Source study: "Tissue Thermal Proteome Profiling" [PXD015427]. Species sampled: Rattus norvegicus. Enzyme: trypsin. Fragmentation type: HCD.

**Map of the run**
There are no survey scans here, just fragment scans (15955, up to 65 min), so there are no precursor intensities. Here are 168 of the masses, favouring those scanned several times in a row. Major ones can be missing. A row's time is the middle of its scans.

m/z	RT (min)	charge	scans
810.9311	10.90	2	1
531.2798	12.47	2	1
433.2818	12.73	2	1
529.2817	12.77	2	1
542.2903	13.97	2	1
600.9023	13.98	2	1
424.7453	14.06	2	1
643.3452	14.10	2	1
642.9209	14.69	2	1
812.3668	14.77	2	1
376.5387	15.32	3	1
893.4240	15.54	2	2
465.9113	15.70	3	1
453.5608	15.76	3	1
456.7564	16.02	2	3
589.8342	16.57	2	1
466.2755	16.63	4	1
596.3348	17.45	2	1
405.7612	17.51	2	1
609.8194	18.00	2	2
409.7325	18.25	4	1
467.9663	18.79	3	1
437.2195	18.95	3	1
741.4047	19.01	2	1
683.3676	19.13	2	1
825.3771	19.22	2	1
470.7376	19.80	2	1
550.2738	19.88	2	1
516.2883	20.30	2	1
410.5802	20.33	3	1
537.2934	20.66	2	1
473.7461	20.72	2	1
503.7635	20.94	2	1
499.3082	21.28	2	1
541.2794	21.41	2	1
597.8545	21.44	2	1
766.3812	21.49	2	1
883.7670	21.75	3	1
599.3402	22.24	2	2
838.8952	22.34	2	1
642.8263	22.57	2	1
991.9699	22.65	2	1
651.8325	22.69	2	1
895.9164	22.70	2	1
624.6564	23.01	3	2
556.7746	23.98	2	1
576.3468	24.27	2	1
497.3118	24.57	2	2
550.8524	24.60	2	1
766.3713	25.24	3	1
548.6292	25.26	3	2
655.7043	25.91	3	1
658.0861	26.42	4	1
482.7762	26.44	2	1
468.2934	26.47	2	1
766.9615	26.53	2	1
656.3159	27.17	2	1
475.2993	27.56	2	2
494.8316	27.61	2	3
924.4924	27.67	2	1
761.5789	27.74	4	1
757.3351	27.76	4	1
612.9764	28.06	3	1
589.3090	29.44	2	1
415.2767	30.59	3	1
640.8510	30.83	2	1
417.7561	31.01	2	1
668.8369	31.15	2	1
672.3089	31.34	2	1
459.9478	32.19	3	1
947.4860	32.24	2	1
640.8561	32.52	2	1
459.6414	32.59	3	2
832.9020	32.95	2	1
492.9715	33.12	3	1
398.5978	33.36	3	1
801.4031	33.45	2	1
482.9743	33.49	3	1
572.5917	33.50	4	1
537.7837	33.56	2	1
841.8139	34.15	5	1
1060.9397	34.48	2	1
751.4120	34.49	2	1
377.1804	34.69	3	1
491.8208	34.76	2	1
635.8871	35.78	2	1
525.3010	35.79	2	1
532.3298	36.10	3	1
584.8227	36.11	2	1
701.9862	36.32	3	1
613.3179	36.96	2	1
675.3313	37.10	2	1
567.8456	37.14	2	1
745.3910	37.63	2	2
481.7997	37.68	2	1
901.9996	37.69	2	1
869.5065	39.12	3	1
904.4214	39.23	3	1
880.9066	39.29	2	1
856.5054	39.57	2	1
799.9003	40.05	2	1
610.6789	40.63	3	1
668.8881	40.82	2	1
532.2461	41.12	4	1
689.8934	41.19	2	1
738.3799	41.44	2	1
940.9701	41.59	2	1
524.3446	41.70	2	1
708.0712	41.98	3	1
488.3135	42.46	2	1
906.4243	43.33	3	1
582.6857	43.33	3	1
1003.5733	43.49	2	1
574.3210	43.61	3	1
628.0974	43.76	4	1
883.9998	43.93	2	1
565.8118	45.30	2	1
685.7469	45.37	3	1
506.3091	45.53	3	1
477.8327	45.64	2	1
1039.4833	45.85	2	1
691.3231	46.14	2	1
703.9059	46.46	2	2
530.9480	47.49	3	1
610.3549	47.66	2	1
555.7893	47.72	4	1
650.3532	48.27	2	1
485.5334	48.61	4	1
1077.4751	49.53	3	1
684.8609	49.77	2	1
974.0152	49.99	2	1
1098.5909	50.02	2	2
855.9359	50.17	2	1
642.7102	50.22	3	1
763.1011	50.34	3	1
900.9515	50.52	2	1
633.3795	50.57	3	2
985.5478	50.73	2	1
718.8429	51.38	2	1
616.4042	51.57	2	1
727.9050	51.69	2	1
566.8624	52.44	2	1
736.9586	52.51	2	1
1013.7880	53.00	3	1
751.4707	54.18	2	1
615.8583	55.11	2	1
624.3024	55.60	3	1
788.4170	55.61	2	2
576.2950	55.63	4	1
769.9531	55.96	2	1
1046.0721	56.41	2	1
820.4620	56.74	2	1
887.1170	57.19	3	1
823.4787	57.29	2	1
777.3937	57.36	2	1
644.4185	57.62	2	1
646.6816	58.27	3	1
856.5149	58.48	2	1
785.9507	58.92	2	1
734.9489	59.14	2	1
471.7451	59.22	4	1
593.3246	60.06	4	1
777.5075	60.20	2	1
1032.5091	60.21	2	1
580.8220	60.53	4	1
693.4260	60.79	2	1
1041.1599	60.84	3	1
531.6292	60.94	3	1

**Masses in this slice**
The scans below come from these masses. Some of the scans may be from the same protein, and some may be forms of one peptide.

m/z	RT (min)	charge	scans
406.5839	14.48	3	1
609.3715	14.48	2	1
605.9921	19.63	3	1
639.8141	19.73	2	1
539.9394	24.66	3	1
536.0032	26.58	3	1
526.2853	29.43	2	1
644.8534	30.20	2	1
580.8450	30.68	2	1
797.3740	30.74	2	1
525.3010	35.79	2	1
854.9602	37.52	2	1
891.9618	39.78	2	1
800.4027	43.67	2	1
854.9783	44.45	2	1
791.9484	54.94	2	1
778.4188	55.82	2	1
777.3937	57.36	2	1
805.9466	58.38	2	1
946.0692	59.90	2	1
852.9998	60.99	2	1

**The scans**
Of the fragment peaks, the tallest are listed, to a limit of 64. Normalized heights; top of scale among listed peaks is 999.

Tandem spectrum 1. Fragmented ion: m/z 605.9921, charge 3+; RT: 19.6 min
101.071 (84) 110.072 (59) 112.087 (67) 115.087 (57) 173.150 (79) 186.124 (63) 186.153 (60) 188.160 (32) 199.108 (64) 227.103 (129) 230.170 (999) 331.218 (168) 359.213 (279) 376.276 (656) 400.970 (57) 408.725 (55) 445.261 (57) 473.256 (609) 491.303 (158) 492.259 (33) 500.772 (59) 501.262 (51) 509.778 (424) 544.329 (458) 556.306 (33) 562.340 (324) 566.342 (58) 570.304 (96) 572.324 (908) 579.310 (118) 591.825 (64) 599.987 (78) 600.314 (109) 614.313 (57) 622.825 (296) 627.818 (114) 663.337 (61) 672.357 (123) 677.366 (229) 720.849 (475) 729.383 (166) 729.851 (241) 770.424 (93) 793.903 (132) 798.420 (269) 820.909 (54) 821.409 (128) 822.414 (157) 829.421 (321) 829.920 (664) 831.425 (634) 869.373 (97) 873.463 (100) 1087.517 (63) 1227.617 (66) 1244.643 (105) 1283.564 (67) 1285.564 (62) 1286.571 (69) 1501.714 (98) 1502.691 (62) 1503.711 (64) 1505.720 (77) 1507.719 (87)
What each peak is: 101.071 (imm. Q); 112.087 (imm. R-17); 199.108 (int(PE-28)); 227.103 (int(PE)); 230.170 (intact tag); 331.218 (a1); 359.213 (b1); 376.276 (y1); 408.725 (y5-17^2); 445.261 (a2); 473.256 (b2); 491.303 (y2); 500.772 (y7-18^2); 501.262 (y7-17^2); 509.778 (y7^2); 544.329 (a3); 562.340 (y3); 570.304 (b8^2); 572.324 (b3); 599.987 (precursor-18^3); 600.314 (precursor-17^3); 614.313 (y9-17^2); 622.825 (y9^2); 627.818 (b9^2); 663.337 (b10^2); 672.357 (y10^2); 677.366 (y4); 720.849 (b11^2); 729.383 (y11^2); 770.424 (a5); 798.420 (b5); 873.463 (y6-17); 1227.617 (y9-17); 1244.643 (y9)
Suggested sequence: [TMT6plex]-ENVPEQGRDADK[TMT6plex] [secure, 99%]
Source protein: Putative E3 ubiquitin-protein ligase UBR7 (Ubr7, F7F1G3)

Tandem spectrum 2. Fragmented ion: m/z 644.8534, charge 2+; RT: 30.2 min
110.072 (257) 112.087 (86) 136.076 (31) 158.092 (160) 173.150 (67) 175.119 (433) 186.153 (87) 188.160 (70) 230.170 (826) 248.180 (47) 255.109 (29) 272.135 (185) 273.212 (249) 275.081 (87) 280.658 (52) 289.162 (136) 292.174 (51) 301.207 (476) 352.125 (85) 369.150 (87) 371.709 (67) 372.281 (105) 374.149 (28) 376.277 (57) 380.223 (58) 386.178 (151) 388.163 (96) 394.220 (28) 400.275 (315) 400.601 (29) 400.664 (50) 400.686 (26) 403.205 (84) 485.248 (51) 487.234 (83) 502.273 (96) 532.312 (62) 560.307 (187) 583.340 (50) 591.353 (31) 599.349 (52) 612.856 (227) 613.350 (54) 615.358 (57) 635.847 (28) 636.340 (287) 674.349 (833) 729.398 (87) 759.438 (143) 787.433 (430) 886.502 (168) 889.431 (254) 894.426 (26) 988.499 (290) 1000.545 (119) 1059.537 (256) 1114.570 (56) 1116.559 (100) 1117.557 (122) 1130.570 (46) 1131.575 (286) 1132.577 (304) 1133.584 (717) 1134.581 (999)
What each peak is: 112.087 (imm. R-17); 158.092 (y1-17); 175.119 (y1); 230.170 (intact tag); 272.135 (y2-17); 273.212 (a1); 275.081 (int(C[Carbamidomethyl]N)); 289.162 (y2); 301.207 (b1); 372.281 (a2); 374.149 (int(VC[Carbamidomethyl]N)); 386.178 (y3-17); 388.163 (int(C[Carbamidomethyl]NI)); 400.275 (b2); 403.205 (y3); 485.248 (y4-17); 487.234 (int(VC[Carbamidomethyl]NI)); 502.273 (y4); 532.312 (a3); 560.307 (b3); 615.358 (y5); 635.847 (precursor-18^2); 636.340 (precursor-17^2); 674.349 (b4); 729.398 (y6); 759.438 (a5); 787.433 (b5); 886.502 (b6); 889.431 (y7); 988.499 (y8); 1000.545 (b7)
Suggested sequence: [TMT6plex]-AVC[Carbamidomethyl]NIVNNR [secure, 99%]
Source protein: Checkpoint protein (Hus1, A6KJ83)

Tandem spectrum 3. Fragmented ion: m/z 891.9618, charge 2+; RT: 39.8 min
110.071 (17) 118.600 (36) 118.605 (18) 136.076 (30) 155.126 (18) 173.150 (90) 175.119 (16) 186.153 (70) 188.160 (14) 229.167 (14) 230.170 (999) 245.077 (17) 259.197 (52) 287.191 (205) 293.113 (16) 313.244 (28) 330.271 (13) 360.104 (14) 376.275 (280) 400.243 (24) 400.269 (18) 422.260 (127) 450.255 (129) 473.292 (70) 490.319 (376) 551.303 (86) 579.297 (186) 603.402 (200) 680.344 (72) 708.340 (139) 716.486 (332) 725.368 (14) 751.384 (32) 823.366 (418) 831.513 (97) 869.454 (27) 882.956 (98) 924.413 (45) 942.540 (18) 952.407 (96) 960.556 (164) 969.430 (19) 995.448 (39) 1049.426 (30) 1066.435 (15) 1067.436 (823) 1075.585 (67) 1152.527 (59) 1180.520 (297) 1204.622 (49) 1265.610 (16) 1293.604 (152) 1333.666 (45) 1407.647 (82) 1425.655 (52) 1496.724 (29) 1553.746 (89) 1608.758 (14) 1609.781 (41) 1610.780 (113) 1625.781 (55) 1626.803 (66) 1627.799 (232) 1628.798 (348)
What each peak is: 136.076 (imm. Y); 230.170 (intact tag); 245.077 (int(ED)); 259.197 (a1); 287.191 (b1); 293.113 (int(YE)); 360.104 (int(DED)); 376.275 (y1); 422.260 (a2); 450.255 (b2); 473.292 (y2-17); 490.319 (y2); 551.303 (a3); 579.297 (b3); 603.402 (y3); 680.344 (a4); 708.340 (b4); 716.486 (y4); 823.366 (b5); 831.513 (y5); 882.956 (precursor-18^2); 924.413 (a6); 942.540 (y6-18); 952.407 (b6); 960.556 (y6); 1049.426 (b7-18); 1067.436 (b7); 1075.585 (y7); 1152.527 (a8); 1180.520 (b8); 1204.622 (y8); 1265.610 (a9); 1293.604 (b9); 1333.666 (y9); 1407.647 (b10); 1496.724 (y10)
Suggested sequence: [TMT6plex]-GYEEDEDIINK[TMT6plex] [secure, 99%]
Source protein: Torsin-1A (Tor1a, Q68G38)

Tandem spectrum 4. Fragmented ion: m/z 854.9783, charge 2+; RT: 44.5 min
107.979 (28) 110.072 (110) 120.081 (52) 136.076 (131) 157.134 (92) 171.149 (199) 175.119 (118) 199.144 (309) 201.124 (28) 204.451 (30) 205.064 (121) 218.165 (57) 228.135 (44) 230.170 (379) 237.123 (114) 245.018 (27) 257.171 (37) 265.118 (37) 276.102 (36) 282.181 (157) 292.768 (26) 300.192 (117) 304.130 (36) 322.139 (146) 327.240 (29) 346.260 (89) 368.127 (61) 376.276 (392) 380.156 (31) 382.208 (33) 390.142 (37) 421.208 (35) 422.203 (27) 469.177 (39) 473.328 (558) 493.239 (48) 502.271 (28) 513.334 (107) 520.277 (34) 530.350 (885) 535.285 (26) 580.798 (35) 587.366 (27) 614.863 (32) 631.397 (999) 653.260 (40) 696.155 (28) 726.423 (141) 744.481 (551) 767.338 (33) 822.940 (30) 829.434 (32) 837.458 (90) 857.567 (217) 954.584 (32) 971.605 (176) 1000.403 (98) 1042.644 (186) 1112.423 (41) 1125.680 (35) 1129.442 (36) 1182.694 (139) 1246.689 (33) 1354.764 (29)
What each peak is: 136.076 (imm. Y); 171.149 (a2); 199.144 (b2); 201.124 (int(VT)); 205.064 (int(GM[Oxidation])); 228.135 (int(NL)); 230.170 (intact tag); 237.123 (int(TY-28)); 265.118 (int(TY)); 276.102 (int(GM[Oxidation]A)); 282.181 (b3-18); 300.192 (b3); 304.130 (int(TYG-18)); 322.139 (int(TYG)); 368.127 (int(YGM[Oxidation])); 376.276 (y1); 390.142 (int(GM[Oxidation]AN)); 421.208 (int(VTYG)); 469.177 (int(TYGM[Oxidation])); 473.328 (y2); 502.271 (b5-18); 520.277 (b5); 530.350 (y3); 631.397 (y4); 744.481 (y5); 857.567 (y6); 954.584 (y7-17); 971.605 (y7); 1042.644 (y8); 1125.680 (y9-64)
Suggested sequence: VVTYGM[Oxidation]ANLLTGPK[TMT6plex] [secure, 99%]
Source protein: Synaptic vesicle membrane protein VAT-1 homolog (Vat1, Q3MIE4)

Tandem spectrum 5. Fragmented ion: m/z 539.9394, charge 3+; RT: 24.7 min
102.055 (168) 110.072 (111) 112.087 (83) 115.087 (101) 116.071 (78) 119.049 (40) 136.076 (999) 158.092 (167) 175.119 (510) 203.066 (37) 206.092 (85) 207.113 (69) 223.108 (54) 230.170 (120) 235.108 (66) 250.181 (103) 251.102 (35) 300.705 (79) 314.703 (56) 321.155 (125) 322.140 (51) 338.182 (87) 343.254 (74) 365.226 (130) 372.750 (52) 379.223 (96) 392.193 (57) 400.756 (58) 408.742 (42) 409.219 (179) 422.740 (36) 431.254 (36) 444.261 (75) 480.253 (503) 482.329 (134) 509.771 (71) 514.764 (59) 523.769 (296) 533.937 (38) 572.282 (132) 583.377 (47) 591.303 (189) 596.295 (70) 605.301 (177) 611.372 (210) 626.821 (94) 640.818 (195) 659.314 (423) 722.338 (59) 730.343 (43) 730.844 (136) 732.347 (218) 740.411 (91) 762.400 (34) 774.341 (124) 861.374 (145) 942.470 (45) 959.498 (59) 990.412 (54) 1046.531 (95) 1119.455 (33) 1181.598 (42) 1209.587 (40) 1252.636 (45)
What each peak is: 102.055 (imm. E); 112.087 (imm. R-17); 136.076 (imm. Y); 158.092 (y1-17); 175.119 (y1); 203.066 (int(SD)); 207.113 (int(YA-28)); 223.108 (int(SY-28)); 230.170 (intact tag); 235.108 (int(YA)); 250.181 (b2^2); 251.102 (int(SY)); 314.703 (b3^2); 321.155 (y2-17); 322.140 (int(SYA)); 338.182 (y2); 343.254 (b1); 379.223 (b4^2); 392.193 (y3-17); 409.219 (y3); 422.740 (b5^2); 480.253 (b6^2); 482.329 (b2-17); 514.764 (b7-18^2); 523.769 (b7^2); 533.937 (precursor-18^3); 572.282 (y4); 596.295 (b8-18^2); 605.301 (b8^2); 611.372 (b3-17); 640.818 (b9^2); 659.314 (y5); 740.411 (b4-17); 774.341 (y6); 861.374 (y7); 942.470 (b6-17); 959.498 (b6); 990.412 (y8); 1046.531 (b7); 1119.455 (y9); 1181.598 (a8); 1209.587 (b8)
Suggested sequence: [TMT6plex]-IREESDSYAYR [secure, 99%]
Source protein: CD55 molecule (Cromer blood group) (Cd55, A0A8I5XWT0)

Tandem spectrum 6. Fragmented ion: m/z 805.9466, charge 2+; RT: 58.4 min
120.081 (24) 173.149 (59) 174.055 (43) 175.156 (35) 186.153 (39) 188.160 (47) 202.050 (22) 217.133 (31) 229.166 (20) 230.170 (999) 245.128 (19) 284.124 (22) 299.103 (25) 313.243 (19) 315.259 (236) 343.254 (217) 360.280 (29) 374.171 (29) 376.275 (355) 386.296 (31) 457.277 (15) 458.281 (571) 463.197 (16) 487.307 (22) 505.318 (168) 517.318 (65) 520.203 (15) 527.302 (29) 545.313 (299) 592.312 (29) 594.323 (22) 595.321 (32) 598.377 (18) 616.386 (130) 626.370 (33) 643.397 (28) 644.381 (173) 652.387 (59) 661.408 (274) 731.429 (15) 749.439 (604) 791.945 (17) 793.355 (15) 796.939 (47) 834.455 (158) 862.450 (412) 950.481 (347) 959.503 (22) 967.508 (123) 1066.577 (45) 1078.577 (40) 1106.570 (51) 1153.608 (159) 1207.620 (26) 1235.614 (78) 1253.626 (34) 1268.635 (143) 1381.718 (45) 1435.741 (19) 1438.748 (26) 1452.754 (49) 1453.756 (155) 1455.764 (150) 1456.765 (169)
What each peak is: 120.081 (imm. F); 217.133 (int(PF-28)); 230.170 (intact tag); 245.128 (int(PF)); 315.259 (a1); 343.254 (b1); 374.171 (int(PFE)); 376.275 (y1); 458.281 (b2); 463.197 (int(W[Dioxidation]PF)); 487.307 (y2-18); 505.318 (y2); 517.318 (a3); 520.203 (int(DSVW[Dioxidation])); 527.302 (b3-18); 545.313 (b3); 616.386 (a4); 626.370 (b4-18); 644.381 (b4); 652.387 (y3); 731.429 (y4-18); 749.439 (y4); 796.939 (precursor-18^2); 834.455 (a5); 862.450 (b5); 950.481 (y5-17); 959.503 (b6); 967.508 (y5); 1066.577 (y6); 1078.577 (a7); 1106.570 (b7); 1153.608 (y7); 1207.620 (a8); 1235.614 (b8); 1268.635 (y8)
Suggested sequence: [TMT6plex]-IDSVW[Dioxidation]PFEK[TMT6plex] [probable, 90%]
Source protein: Synaptic vesicle membrane protein VAT-1 homolog (Vat1, Q3MIE4)

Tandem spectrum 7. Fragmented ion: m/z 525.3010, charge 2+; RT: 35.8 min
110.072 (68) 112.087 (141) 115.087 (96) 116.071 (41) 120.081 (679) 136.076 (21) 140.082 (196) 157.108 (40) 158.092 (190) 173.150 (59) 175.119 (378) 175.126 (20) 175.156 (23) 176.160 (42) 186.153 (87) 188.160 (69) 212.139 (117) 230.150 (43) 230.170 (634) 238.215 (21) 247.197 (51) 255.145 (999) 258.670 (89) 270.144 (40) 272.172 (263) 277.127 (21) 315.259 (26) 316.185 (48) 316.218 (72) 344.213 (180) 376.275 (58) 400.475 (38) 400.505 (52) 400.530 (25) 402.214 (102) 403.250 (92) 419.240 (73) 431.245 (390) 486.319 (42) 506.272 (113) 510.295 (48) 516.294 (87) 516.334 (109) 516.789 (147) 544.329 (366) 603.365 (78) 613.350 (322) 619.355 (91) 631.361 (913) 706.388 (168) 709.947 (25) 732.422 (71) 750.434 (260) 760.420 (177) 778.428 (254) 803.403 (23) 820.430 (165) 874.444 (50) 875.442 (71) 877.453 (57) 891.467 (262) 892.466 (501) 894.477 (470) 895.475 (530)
What each peak is: 112.087 (imm. R-17); 120.081 (imm. F); 157.108 (y1-18); 158.092 (y1-17); 175.119 (y1); 230.170 (intact tag); 255.145 (y2-17); 272.172 (y2); 316.218 (a1); 344.213 (b1); 402.214 (y3-17); 403.250 (a2); 419.240 (y3); 431.245 (b2); 506.272 (y4); 516.294 (precursor-18^2); 516.334 (a3); 516.789 (precursor-17^2); 544.329 (b3); 603.365 (a4); 613.350 (b4-18); 619.355 (y5); 631.361 (b4); 706.388 (y6); 750.434 (a5); 760.420 (b5-18); 778.428 (b5)
Suggested sequence: [TMT6plex]-NSISFPR [secure, 99%]
Source protein: P2X purinoceptor 1 (P2rx1, P47824)

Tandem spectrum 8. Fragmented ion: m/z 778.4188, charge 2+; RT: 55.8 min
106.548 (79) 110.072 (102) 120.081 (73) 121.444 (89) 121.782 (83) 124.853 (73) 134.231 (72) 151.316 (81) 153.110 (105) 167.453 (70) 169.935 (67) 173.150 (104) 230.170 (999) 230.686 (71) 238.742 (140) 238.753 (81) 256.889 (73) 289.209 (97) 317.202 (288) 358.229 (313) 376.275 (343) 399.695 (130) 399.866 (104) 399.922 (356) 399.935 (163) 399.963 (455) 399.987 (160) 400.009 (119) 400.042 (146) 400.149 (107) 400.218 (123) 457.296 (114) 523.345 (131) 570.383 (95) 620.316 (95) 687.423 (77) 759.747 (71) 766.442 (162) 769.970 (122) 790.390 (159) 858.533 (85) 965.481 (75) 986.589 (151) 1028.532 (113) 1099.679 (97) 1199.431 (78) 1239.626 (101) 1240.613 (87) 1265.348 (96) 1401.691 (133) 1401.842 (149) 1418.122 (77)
What each peak is: 120.081 (imm. F); 230.170 (intact tag); 289.209 (a1); 317.202 (b1); 376.275 (y1); 523.345 (y2); 620.316 (y8^2); 766.442 (y4); 790.390 (b5); 1028.532 (y6); 1239.626 (y8)
Suggested sequence: [TMT6plex]-SPNFDGWFK[TMT6plex] [secure, 98%]
Source protein: DENN domain containing 6A (Dennd6a, D4A544)

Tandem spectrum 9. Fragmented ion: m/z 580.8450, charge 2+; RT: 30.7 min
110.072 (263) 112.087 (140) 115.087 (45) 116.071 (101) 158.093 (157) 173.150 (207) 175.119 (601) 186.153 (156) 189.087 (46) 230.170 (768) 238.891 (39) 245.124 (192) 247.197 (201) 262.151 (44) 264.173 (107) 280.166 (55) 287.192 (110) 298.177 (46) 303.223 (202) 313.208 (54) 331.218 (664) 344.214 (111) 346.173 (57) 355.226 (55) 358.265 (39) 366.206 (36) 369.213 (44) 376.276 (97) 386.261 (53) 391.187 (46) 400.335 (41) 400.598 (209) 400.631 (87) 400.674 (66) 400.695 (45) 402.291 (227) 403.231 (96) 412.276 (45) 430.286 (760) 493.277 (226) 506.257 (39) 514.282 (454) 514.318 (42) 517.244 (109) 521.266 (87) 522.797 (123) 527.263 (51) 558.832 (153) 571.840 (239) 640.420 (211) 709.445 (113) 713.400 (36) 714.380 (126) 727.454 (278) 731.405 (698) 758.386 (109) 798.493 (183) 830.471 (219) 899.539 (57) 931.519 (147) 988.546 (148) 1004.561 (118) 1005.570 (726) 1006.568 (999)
What each peak is: 112.087 (imm. R-17); 158.093 (y1-17); 175.119 (y1); 189.087 (int(TS)); 230.170 (intact tag); 245.124 (y2-17); 262.151 (y2); 280.166 (int(PLS-18)); 298.177 (int(PLS)); 303.223 (a1); 331.218 (b1); 346.173 (y3-17); 366.206 (y7^2); 369.213 (int(PLSA)); 402.291 (a2); 412.276 (b2-18); 430.286 (b2); 521.266 (y5); 571.840 (precursor-18^2); 640.420 (b4); 709.445 (b5-18); 713.400 (y7-18); 714.380 (y7-17); 727.454 (b5); 731.405 (y7); 798.493 (b6); 830.471 (y8); 899.539 (b7)
Suggested sequence: [TMT6plex]-TVPLSATSR [secure, 99%]
Source protein: Sarcoplasmic/endoplasmic reticulum calcium ATPase 3 (Atp2a3, P18596)

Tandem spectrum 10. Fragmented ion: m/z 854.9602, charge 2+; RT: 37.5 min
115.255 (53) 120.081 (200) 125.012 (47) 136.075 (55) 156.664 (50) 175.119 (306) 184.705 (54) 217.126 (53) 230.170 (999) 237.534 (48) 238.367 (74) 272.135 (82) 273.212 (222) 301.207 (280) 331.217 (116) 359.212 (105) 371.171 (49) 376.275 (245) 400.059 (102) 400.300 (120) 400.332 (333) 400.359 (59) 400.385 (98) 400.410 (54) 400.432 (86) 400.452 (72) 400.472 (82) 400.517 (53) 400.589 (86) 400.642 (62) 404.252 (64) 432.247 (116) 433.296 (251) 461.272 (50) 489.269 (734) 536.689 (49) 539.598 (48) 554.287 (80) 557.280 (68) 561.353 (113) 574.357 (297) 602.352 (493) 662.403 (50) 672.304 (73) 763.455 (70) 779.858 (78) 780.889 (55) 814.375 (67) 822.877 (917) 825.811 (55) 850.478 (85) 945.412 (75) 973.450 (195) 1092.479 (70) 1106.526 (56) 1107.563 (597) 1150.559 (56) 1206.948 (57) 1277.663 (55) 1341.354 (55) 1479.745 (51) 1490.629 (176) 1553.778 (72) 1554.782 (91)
What each peak is: 230.170 (intact tag); 273.212 (a1); 301.207 (b1); 371.171 (int(LPC[Carbamidomethyl])); 376.275 (y1); 404.252 (a2); 432.247 (b2); 433.296 (y2); 461.272 (a3); 489.269 (b3); 554.287 (y8^2); 561.353 (y3); 574.357 (a4); 602.352 (b4); 662.403 (y4); 763.455 (y5); 850.478 (y6); 1107.563 (y8); 1277.663 (y10)
Suggested sequence: [TMT6plex]-AMGLPC[Carbamidomethyl]STTQGK[TMT6plex] [secure, 99%]
Source protein: Alpha-mannosidase 2 (Man2a1, P28494)

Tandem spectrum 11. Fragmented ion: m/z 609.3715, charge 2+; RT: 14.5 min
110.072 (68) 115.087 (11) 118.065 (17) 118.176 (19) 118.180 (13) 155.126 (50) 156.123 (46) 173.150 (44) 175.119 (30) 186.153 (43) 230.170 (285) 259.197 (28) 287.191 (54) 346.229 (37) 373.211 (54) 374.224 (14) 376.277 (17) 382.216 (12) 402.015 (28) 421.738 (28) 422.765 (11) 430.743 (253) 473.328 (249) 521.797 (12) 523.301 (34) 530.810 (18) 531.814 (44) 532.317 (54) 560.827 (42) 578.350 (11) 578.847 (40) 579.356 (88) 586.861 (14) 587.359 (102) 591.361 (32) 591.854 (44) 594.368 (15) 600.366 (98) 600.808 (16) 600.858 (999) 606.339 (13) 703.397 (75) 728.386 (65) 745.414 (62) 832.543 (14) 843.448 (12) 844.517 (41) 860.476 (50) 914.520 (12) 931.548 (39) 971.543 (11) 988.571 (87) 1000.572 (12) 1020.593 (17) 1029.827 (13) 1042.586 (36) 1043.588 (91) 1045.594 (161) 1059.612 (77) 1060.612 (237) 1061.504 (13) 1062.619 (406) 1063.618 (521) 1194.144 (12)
What each peak is: 230.170 (intact tag); 259.197 (a1); 287.191 (b1); 346.229 (a2); 373.211 (b6^2); 374.224 (b2); 376.277 (y1); 421.738 (b7^2); 422.765 (y6^2); 473.328 (y2); 600.366 (precursor-18^2); 600.858 (precursor-17^2); 728.386 (b6-17); 745.414 (b6); 844.517 (y6); 914.520 (y7-17); 931.548 (y7)
Suggested sequence: [TMT6plex]-GSGTGRPK[TMT6plex] [probable, 85%]; or something else [outside chance, 15%]
Source protein: Methyl-CpG-binding protein 2 (Mecp2, Q00566)

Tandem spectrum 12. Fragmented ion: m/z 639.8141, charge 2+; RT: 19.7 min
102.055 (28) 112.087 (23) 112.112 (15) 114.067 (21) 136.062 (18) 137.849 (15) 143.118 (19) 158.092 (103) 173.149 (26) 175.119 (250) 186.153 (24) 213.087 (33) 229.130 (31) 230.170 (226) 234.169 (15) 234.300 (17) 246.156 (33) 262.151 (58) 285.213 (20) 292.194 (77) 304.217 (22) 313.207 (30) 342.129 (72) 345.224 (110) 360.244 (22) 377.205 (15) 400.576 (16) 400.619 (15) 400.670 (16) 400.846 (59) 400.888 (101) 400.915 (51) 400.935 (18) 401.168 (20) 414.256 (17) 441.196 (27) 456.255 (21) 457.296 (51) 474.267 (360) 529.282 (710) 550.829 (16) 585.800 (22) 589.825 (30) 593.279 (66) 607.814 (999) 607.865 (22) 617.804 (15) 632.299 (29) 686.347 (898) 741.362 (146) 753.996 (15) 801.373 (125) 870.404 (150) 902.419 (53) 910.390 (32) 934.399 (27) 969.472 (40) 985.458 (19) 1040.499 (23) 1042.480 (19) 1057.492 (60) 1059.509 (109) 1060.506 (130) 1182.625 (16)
What each peak is: 102.055 (imm. E); 112.087 (imm. R-17); 158.092 (y1-17); 175.119 (y1); 229.130 (y2-17); 230.170 (intact tag); 246.156 (y2); 342.129 (int(PDE)); 345.224 (y3); 377.205 (b1); 414.256 (b2-64); 441.196 (int(PDEV)); 456.255 (y4-18); 474.267 (y4); 529.282 (b3-64); 593.279 (b3); 607.814 (precursor-64^2); 686.347 (y6); 741.362 (b5-64); 801.373 (y7); 870.404 (b6-64); 902.419 (y8); 934.399 (b6); 969.472 (b7-64)
Suggested sequence: [TMT6plex]-M[Oxidation]TDPDEVAR [secure, 99%]
Source protein: V-ets erythroblastosis virus E26 oncogene like (Avian), isoform CRA_a (Erg, A6KPU4)

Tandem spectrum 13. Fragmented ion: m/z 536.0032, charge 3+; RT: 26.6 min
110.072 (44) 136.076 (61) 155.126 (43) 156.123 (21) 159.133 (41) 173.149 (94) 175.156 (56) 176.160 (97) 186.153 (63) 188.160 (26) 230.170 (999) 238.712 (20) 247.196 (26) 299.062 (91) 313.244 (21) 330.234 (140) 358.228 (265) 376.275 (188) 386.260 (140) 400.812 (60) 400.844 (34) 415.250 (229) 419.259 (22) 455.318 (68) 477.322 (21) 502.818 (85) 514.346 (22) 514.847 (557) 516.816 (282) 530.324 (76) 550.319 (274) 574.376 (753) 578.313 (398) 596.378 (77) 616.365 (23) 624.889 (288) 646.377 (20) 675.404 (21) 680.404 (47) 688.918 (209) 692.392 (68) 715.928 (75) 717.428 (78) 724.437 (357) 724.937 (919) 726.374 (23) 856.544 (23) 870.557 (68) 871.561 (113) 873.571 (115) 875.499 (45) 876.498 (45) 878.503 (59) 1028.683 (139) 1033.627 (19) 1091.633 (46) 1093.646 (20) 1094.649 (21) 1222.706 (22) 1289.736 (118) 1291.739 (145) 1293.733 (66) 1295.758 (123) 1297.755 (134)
What each peak is: 136.076 (imm. Y); 230.170 (intact tag); 330.234 (a1); 358.228 (b1); 376.275 (y1); 415.250 (b2); 455.318 (int(PK[TMT6plex])); 477.322 (y2); 514.847 (y5^2); 516.816 (b5^2); 530.324 (precursor-17^3); 550.319 (a3); 574.376 (y3); 578.313 (b3); 596.378 (y6^2); 624.889 (y7^2); 675.404 (int(GYPK[TMT6plex])); 1028.683 (y5)
Suggested sequence: [TMT6plex]-QGYPK[TMT6plex]PTK[TMT6plex] [secure, 99%]
Source protein: T-lymphocyte activation antigen CD86 (Cd86, A0A9K3Y6P6)

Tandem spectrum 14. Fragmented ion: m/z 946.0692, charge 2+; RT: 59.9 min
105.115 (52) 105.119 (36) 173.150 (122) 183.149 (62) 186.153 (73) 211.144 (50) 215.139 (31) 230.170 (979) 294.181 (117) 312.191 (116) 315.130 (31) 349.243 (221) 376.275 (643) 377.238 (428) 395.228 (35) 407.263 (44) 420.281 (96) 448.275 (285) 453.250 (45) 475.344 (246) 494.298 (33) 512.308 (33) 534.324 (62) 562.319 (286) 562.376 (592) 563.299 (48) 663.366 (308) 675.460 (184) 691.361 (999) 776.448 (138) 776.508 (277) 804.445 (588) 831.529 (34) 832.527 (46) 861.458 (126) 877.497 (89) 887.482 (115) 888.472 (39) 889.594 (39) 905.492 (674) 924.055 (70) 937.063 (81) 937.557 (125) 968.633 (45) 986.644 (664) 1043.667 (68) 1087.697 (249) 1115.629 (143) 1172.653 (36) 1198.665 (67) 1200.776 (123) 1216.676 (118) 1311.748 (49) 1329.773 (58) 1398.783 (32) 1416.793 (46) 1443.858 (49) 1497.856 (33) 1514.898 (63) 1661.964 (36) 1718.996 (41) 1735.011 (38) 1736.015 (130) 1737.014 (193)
What each peak is: 183.149 (int(PI-28)); 211.144 (int(PI)); 215.139 (int(IT)); 230.170 (intact tag); 294.181 (int(ITP-18)); 312.191 (int(ITP)); 315.130 (int(ANE)); 349.243 (a1); 376.275 (y1); 377.238 (b1); 420.281 (a2); 448.275 (b2); 475.344 (y2); 512.308 (int(PITIS)); 534.324 (a3); 562.319 (b3); 562.376 (y3); 663.366 (a4); 675.460 (y4); 691.361 (b4); 776.448 (a5); 776.508 (y5); 804.445 (b5); 877.497 (a6); 887.482 (b6-18); 888.472 (b6-17); 889.594 (y6); 905.492 (b6); 937.063 (precursor-18^2); 937.557 (precursor-17^2); 968.633 (y7-18); 986.644 (y7); 1087.697 (y8); 1115.629 (b8); 1198.665 (b9-18); 1200.776 (y9); 1216.676 (b9); 1311.748 (b10-18); 1398.783 (b11-18); 1416.793 (b11); 1443.858 (y11); 1497.856 (b12-18); 1514.898 (y12)
Suggested sequence: [TMT6plex]-FANEITPITISVK[TMT6plex] [secure, 99%]
Source protein: Acetyl-CoA acetyltransferase, mitochondrial (Acat1, P17764)

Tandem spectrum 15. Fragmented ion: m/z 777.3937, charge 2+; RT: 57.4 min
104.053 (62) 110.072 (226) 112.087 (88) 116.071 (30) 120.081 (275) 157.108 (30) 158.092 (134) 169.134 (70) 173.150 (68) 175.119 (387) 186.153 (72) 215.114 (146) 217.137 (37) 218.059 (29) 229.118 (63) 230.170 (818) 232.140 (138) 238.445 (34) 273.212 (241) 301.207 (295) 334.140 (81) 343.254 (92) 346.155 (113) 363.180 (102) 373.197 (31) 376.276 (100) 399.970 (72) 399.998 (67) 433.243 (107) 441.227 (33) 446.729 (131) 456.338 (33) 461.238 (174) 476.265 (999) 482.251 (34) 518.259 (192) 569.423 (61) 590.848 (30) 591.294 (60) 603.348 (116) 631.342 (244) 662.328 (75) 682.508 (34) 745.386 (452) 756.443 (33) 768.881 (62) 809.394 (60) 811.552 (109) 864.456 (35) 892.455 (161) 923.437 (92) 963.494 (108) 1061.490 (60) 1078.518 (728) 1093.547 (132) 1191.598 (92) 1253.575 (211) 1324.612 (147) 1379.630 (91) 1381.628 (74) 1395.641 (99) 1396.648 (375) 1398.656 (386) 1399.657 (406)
What each peak is: 104.053 (imm. M); 112.087 (imm. R-17); 120.081 (imm. F); 157.108 (y1-18); 158.092 (y1-17); 175.119 (y1); 215.114 (y2-17); 218.059 (int(C[Carbamidomethyl]G)); 229.118 (int(DL)); 230.170 (intact tag); 232.140 (y2); 273.212 (a1); 301.207 (b1); 334.140 (int(FAD)); 346.155 (y3-17); 363.180 (y3); 433.243 (a2); 461.238 (b2); 476.265 (y4); 518.259 (b3); 591.294 (y5); 603.348 (a4); 631.342 (b4); 662.328 (y6); 745.386 (b5); 768.881 (precursor-17^2); 809.394 (y7); 864.456 (a6); 892.455 (b6); 923.437 (y8); 963.494 (b7); 1061.490 (b8-17); 1078.518 (b8); 1093.547 (y10); 1191.598 (b9); 1253.575 (y11)
Suggested sequence: [TMT6plex]-AC[Carbamidomethyl]GLNFADLMGR [secure, 99%]
Source protein: Synaptic vesicle membrane protein VAT-1 homolog (Vat1, Q3MIE4)

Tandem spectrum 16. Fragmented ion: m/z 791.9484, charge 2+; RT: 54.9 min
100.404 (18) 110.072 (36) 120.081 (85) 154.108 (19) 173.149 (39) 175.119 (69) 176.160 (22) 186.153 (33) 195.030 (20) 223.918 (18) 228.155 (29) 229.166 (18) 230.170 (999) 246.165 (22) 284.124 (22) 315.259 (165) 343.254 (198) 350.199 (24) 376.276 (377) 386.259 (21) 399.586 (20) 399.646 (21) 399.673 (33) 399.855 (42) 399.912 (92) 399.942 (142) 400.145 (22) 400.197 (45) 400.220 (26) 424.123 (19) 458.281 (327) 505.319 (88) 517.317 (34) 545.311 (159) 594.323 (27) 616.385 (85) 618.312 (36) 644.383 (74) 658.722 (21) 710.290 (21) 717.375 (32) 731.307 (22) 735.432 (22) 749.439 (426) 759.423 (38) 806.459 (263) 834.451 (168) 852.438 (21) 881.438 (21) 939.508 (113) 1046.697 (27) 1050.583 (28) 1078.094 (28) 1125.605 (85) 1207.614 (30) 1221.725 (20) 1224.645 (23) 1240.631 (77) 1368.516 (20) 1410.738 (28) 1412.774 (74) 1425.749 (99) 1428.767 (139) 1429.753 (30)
Against scan 6, the neutral mass is about 28.00 Da lighter. Recurring here: that scan's b1, b2, b3, b4, y1, y2 and y4. Moved by the same mass: that scan's b5 to 834.451, b8 to 1207.614, y5 to 939.508, y7 to 1125.605, y8 to 1240.631.
What each peak is: 120.081 (imm. F); 230.170 (intact tag); 315.259 (a1); 343.254 (b1); 376.276 (y1); 458.281 (b2); 505.319 (y2); 517.317 (a3); 545.311 (b3); 616.385 (a4); 644.383 (b4); 749.439 (y4); 806.459 (a5); 834.451 (b5); 939.508 (y5); 1125.605 (y7); 1207.614 (b8); 1240.631 (y8)
Suggested sequence: [TMT6plex]-IDSVW[Trp->Kynurenin]PFEK[TMT6plex] [probable, 90%]
Source protein: Synaptic vesicle membrane protein VAT-1 homolog (Vat1, Q3MIE4)

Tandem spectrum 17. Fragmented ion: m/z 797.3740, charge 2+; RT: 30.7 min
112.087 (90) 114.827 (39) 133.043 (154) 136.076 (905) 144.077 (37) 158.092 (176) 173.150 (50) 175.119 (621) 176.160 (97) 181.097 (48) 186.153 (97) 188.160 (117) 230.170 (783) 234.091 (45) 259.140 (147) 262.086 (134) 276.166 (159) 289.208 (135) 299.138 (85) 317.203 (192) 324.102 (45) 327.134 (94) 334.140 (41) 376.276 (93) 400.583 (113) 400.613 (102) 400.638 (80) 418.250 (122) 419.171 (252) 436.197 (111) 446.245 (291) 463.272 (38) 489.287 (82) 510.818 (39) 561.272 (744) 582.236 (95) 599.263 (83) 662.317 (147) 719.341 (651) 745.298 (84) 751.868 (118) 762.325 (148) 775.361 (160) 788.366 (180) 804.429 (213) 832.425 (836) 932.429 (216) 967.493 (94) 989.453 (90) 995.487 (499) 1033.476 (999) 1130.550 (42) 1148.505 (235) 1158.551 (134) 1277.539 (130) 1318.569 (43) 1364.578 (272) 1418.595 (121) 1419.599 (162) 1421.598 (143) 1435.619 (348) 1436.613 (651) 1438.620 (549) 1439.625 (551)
What each peak is: 112.087 (imm. R-17); 133.043 (imm. C(cam)); 136.076 (imm. Y); 158.092 (y1-17); 175.119 (y1); 230.170 (intact tag); 234.091 (int(C[Carbamidomethyl]T-28)); 259.140 (y2-17); 262.086 (int(C[Carbamidomethyl]T)); 276.166 (y2); 289.208 (a1); 299.138 (int(YY-28)); 317.203 (b1); 324.102 (int(YC[Carbamidomethyl])); 327.134 (int(YY)); 418.250 (a2); 419.171 (y3-17); 436.197 (y3); 446.245 (b2); 561.272 (b3); 582.236 (y4-17); 599.263 (y4); 662.317 (b4); 719.341 (b5); 745.298 (y5-17); 762.325 (y5); 788.366 (precursor-18^2); 804.429 (a6); 832.425 (b6); 932.429 (y7); 967.493 (a7); 995.487 (b7); 1033.476 (y8); 1130.550 (a8); 1148.505 (y9); 1158.551 (b8); 1277.539 (y10)
Suggested sequence: [TMT6plex]-SEDTGIYYC[Carbamidomethyl]TR [secure, 99%]
Source protein: Ig-like domain-containing protein (A0ABK0LLE7)

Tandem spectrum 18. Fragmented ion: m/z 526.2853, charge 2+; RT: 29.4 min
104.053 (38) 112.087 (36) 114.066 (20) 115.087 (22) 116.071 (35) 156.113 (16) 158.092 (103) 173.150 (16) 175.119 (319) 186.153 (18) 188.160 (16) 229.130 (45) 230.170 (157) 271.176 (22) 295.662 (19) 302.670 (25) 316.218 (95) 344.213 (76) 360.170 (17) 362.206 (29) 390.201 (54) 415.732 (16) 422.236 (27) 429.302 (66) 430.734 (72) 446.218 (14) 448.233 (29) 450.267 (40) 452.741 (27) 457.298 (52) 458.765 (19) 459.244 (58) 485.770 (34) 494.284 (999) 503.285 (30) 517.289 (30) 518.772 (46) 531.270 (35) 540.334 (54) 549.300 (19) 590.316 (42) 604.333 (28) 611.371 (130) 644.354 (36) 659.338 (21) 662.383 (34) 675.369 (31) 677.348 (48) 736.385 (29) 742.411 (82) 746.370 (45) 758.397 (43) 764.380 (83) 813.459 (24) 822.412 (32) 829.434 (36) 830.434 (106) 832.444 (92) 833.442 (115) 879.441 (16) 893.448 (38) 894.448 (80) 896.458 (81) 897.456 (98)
What each peak is: 104.053 (imm. M); 112.087 (imm. R-17); 158.092 (y1-17); 175.119 (y1); 229.130 (y2-17); 230.170 (intact tag); 316.218 (a1); 344.213 (b1); 360.170 (y3-17); 429.302 (a2); 448.233 (y4); 457.298 (b2); 494.284 (precursor-64^2); 531.270 (y5-64); 540.334 (b3-64); 604.333 (b3); 611.371 (b4-64); 644.354 (y6-64); 675.369 (b4); 742.411 (b5-64)
Suggested sequence: [TMT6plex]-NLM[Oxidation]AMAR [secure, 98%]
Source protein: Synaptic vesicle membrane protein VAT-1 homolog (Vat1, Q3MIE4)

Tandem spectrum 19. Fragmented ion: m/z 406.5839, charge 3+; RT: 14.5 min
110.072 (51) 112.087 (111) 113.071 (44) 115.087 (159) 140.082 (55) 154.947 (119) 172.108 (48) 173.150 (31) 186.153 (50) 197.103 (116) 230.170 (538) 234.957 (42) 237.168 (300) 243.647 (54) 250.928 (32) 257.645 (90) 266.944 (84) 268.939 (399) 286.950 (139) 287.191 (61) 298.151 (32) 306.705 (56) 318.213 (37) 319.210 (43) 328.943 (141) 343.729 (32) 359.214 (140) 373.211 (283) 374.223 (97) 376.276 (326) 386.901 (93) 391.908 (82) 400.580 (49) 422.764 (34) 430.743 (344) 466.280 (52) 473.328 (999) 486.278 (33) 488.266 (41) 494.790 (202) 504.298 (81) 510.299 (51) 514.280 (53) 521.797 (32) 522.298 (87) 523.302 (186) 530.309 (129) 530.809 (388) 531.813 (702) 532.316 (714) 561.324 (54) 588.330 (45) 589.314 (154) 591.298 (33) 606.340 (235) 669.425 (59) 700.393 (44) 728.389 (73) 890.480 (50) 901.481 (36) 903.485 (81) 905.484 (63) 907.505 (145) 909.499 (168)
Same neutral mass as scan 11, at another charge and at about the same time. Recurring here: that scan's b1, b2, b6^2, y1, y2 and y6^2.
What each peak is: 112.087 (imm. R-17); 230.170 (intact tag); 237.168 (y2^2); 287.191 (b1); 306.705 (y3-17^2); 343.729 (y4^2); 373.211 (b6^2); 374.223 (b2); 376.276 (y1); 400.580 (precursor-18^3); 422.764 (y6^2); 466.280 (y7^2); 473.328 (y2); 514.280 (b4-18); 589.314 (b5); 669.425 (y4-17); 728.389 (b6-17)
Suggested sequence: [TMT6plex]-GSGTGRPK[TMT6plex] [secure, 99%]
Source protein: Methyl-CpG-binding protein 2 (Mecp2, Q00566)

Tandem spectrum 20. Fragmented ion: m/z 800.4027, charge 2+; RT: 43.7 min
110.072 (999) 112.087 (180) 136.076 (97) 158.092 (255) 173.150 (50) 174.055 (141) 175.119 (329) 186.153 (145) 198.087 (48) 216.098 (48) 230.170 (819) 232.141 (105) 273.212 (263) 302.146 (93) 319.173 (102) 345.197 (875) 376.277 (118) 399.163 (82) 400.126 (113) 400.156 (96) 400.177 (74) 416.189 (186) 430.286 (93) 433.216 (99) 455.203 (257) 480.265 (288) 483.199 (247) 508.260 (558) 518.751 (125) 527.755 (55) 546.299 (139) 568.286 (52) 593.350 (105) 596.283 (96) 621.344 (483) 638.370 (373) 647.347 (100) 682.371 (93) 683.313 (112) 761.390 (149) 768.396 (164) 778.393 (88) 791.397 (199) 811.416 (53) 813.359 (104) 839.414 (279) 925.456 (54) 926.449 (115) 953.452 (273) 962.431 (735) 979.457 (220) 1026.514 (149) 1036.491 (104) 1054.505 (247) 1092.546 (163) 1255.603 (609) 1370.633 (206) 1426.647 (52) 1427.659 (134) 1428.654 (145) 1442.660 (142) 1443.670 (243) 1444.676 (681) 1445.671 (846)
What each peak is: 112.087 (imm. R-17); 136.076 (imm. Y); 158.092 (y1-17); 175.119 (y1); 198.087 (int(NT-18)); 216.098 (int(NT)); 230.170 (intact tag); 232.141 (y2); 302.146 (y3-17); 319.173 (y3); 345.197 (b1); 416.189 (y4-17); 433.216 (y4); 480.265 (a2); 508.260 (b2); 546.299 (y5); 593.350 (a3); 621.344 (b3); 647.347 (y6); 761.390 (y7); 791.397 (precursor-18^2); 811.416 (a4); 839.414 (b4); 925.456 (a5); 953.452 (b5); 962.431 (y8-17); 979.457 (y8); 1026.514 (a6); 1036.491 (b6-18); 1054.505 (b6); 1092.546 (y9); 1255.603 (y10)
Suggested sequence: [TMT6plex]-DYIW[Dioxidation]NTLNSGR [probable, 90%]
Source protein: Citrate synthase, mitochondrial (Cs, Q8VHF5)

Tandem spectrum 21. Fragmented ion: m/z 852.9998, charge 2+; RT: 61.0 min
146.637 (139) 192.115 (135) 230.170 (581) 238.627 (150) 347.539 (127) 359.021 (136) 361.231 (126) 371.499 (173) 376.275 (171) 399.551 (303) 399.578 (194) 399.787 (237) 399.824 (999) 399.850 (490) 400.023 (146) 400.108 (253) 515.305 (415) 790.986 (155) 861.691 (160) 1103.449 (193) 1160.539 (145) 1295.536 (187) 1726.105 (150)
What each peak is: -
Suggested sequence: no reliable match

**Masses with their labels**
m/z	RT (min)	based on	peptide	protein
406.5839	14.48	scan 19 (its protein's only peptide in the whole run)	[TMT6plex]-GSGTGRPK[TMT6plex]	Mecp2 (rests on one peptide)
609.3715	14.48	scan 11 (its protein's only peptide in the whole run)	[TMT6plex]-GSGTGRPK[TMT6plex]	Mecp2 (rests on one peptide)
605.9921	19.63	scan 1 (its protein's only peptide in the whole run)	[TMT6plex]-ENVPEQGRDADK[TMT6plex]	Ubr7 (rests on one peptide)
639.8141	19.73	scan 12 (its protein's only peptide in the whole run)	[TMT6plex]-M[Oxidation]TDPDEVAR	Erg (rests on one peptide)
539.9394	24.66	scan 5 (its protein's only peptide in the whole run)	[TMT6plex]-IREESDSYAYR	Cd55 (rests on one peptide)
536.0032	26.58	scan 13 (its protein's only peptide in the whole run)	[TMT6plex]-QGYPK[TMT6plex]PTK[TMT6plex]	Cd86 (rests on one peptide)
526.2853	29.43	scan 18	[TMT6plex]-NLM[Oxidation]AMAR	Vat1
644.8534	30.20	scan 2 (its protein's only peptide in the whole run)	[TMT6plex]-AVC[Carbamidomethyl]NIVNNR	Hus1 (rests on one peptide)
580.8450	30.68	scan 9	[TMT6plex]-TVPLSATSR	Atp2a3
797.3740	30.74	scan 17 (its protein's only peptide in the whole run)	[TMT6plex]-SEDTGIYYC[Carbamidomethyl]TR	Ig-like domain-containing protein (A0ABK0LLE7) (rests on one peptide)
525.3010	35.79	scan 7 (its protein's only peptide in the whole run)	[TMT6plex]-NSISFPR	P2rx1 (rests on one peptide)
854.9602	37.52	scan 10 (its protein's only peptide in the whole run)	[TMT6plex]-AMGLPC[Carbamidomethyl]STTQGK[TMT6plex]	Man2a1 (rests on one peptide)
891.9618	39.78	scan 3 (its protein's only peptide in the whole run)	[TMT6plex]-GYEEDEDIINK[TMT6plex]	Tor1a (rests on one peptide)
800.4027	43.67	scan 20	[TMT6plex]-DYIW[Dioxidation]NTLNSGR	Cs
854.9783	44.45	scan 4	VVTYGM[Oxidation]ANLLTGPK[TMT6plex]	Vat1
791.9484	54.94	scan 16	[TMT6plex]-IDSVW[Trp->Kynurenin]PFEK[TMT6plex]	Vat1
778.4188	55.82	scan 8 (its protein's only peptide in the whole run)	[TMT6plex]-SPNFDGWFK[TMT6plex]	Dennd6a (rests on one peptide)
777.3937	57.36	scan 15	[TMT6plex]-AC[Carbamidomethyl]GLNFADLMGR	Vat1
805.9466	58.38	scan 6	[TMT6plex]-IDSVW[Dioxidation]PFEK[TMT6plex]	Vat1
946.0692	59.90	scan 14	[TMT6plex]-FANEITPITISVK[TMT6plex]	Acat1
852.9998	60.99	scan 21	unknown	-

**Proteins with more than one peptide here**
- Scans 4, 6, 15, 16 and 18: 4 peptides of Synaptic vesicle membrane protein VAT-1 homolog (Vat1, Q3MIE4). These scans cover residues 96-107, 293-306, 308-314 and 369-377 of its 404 residues.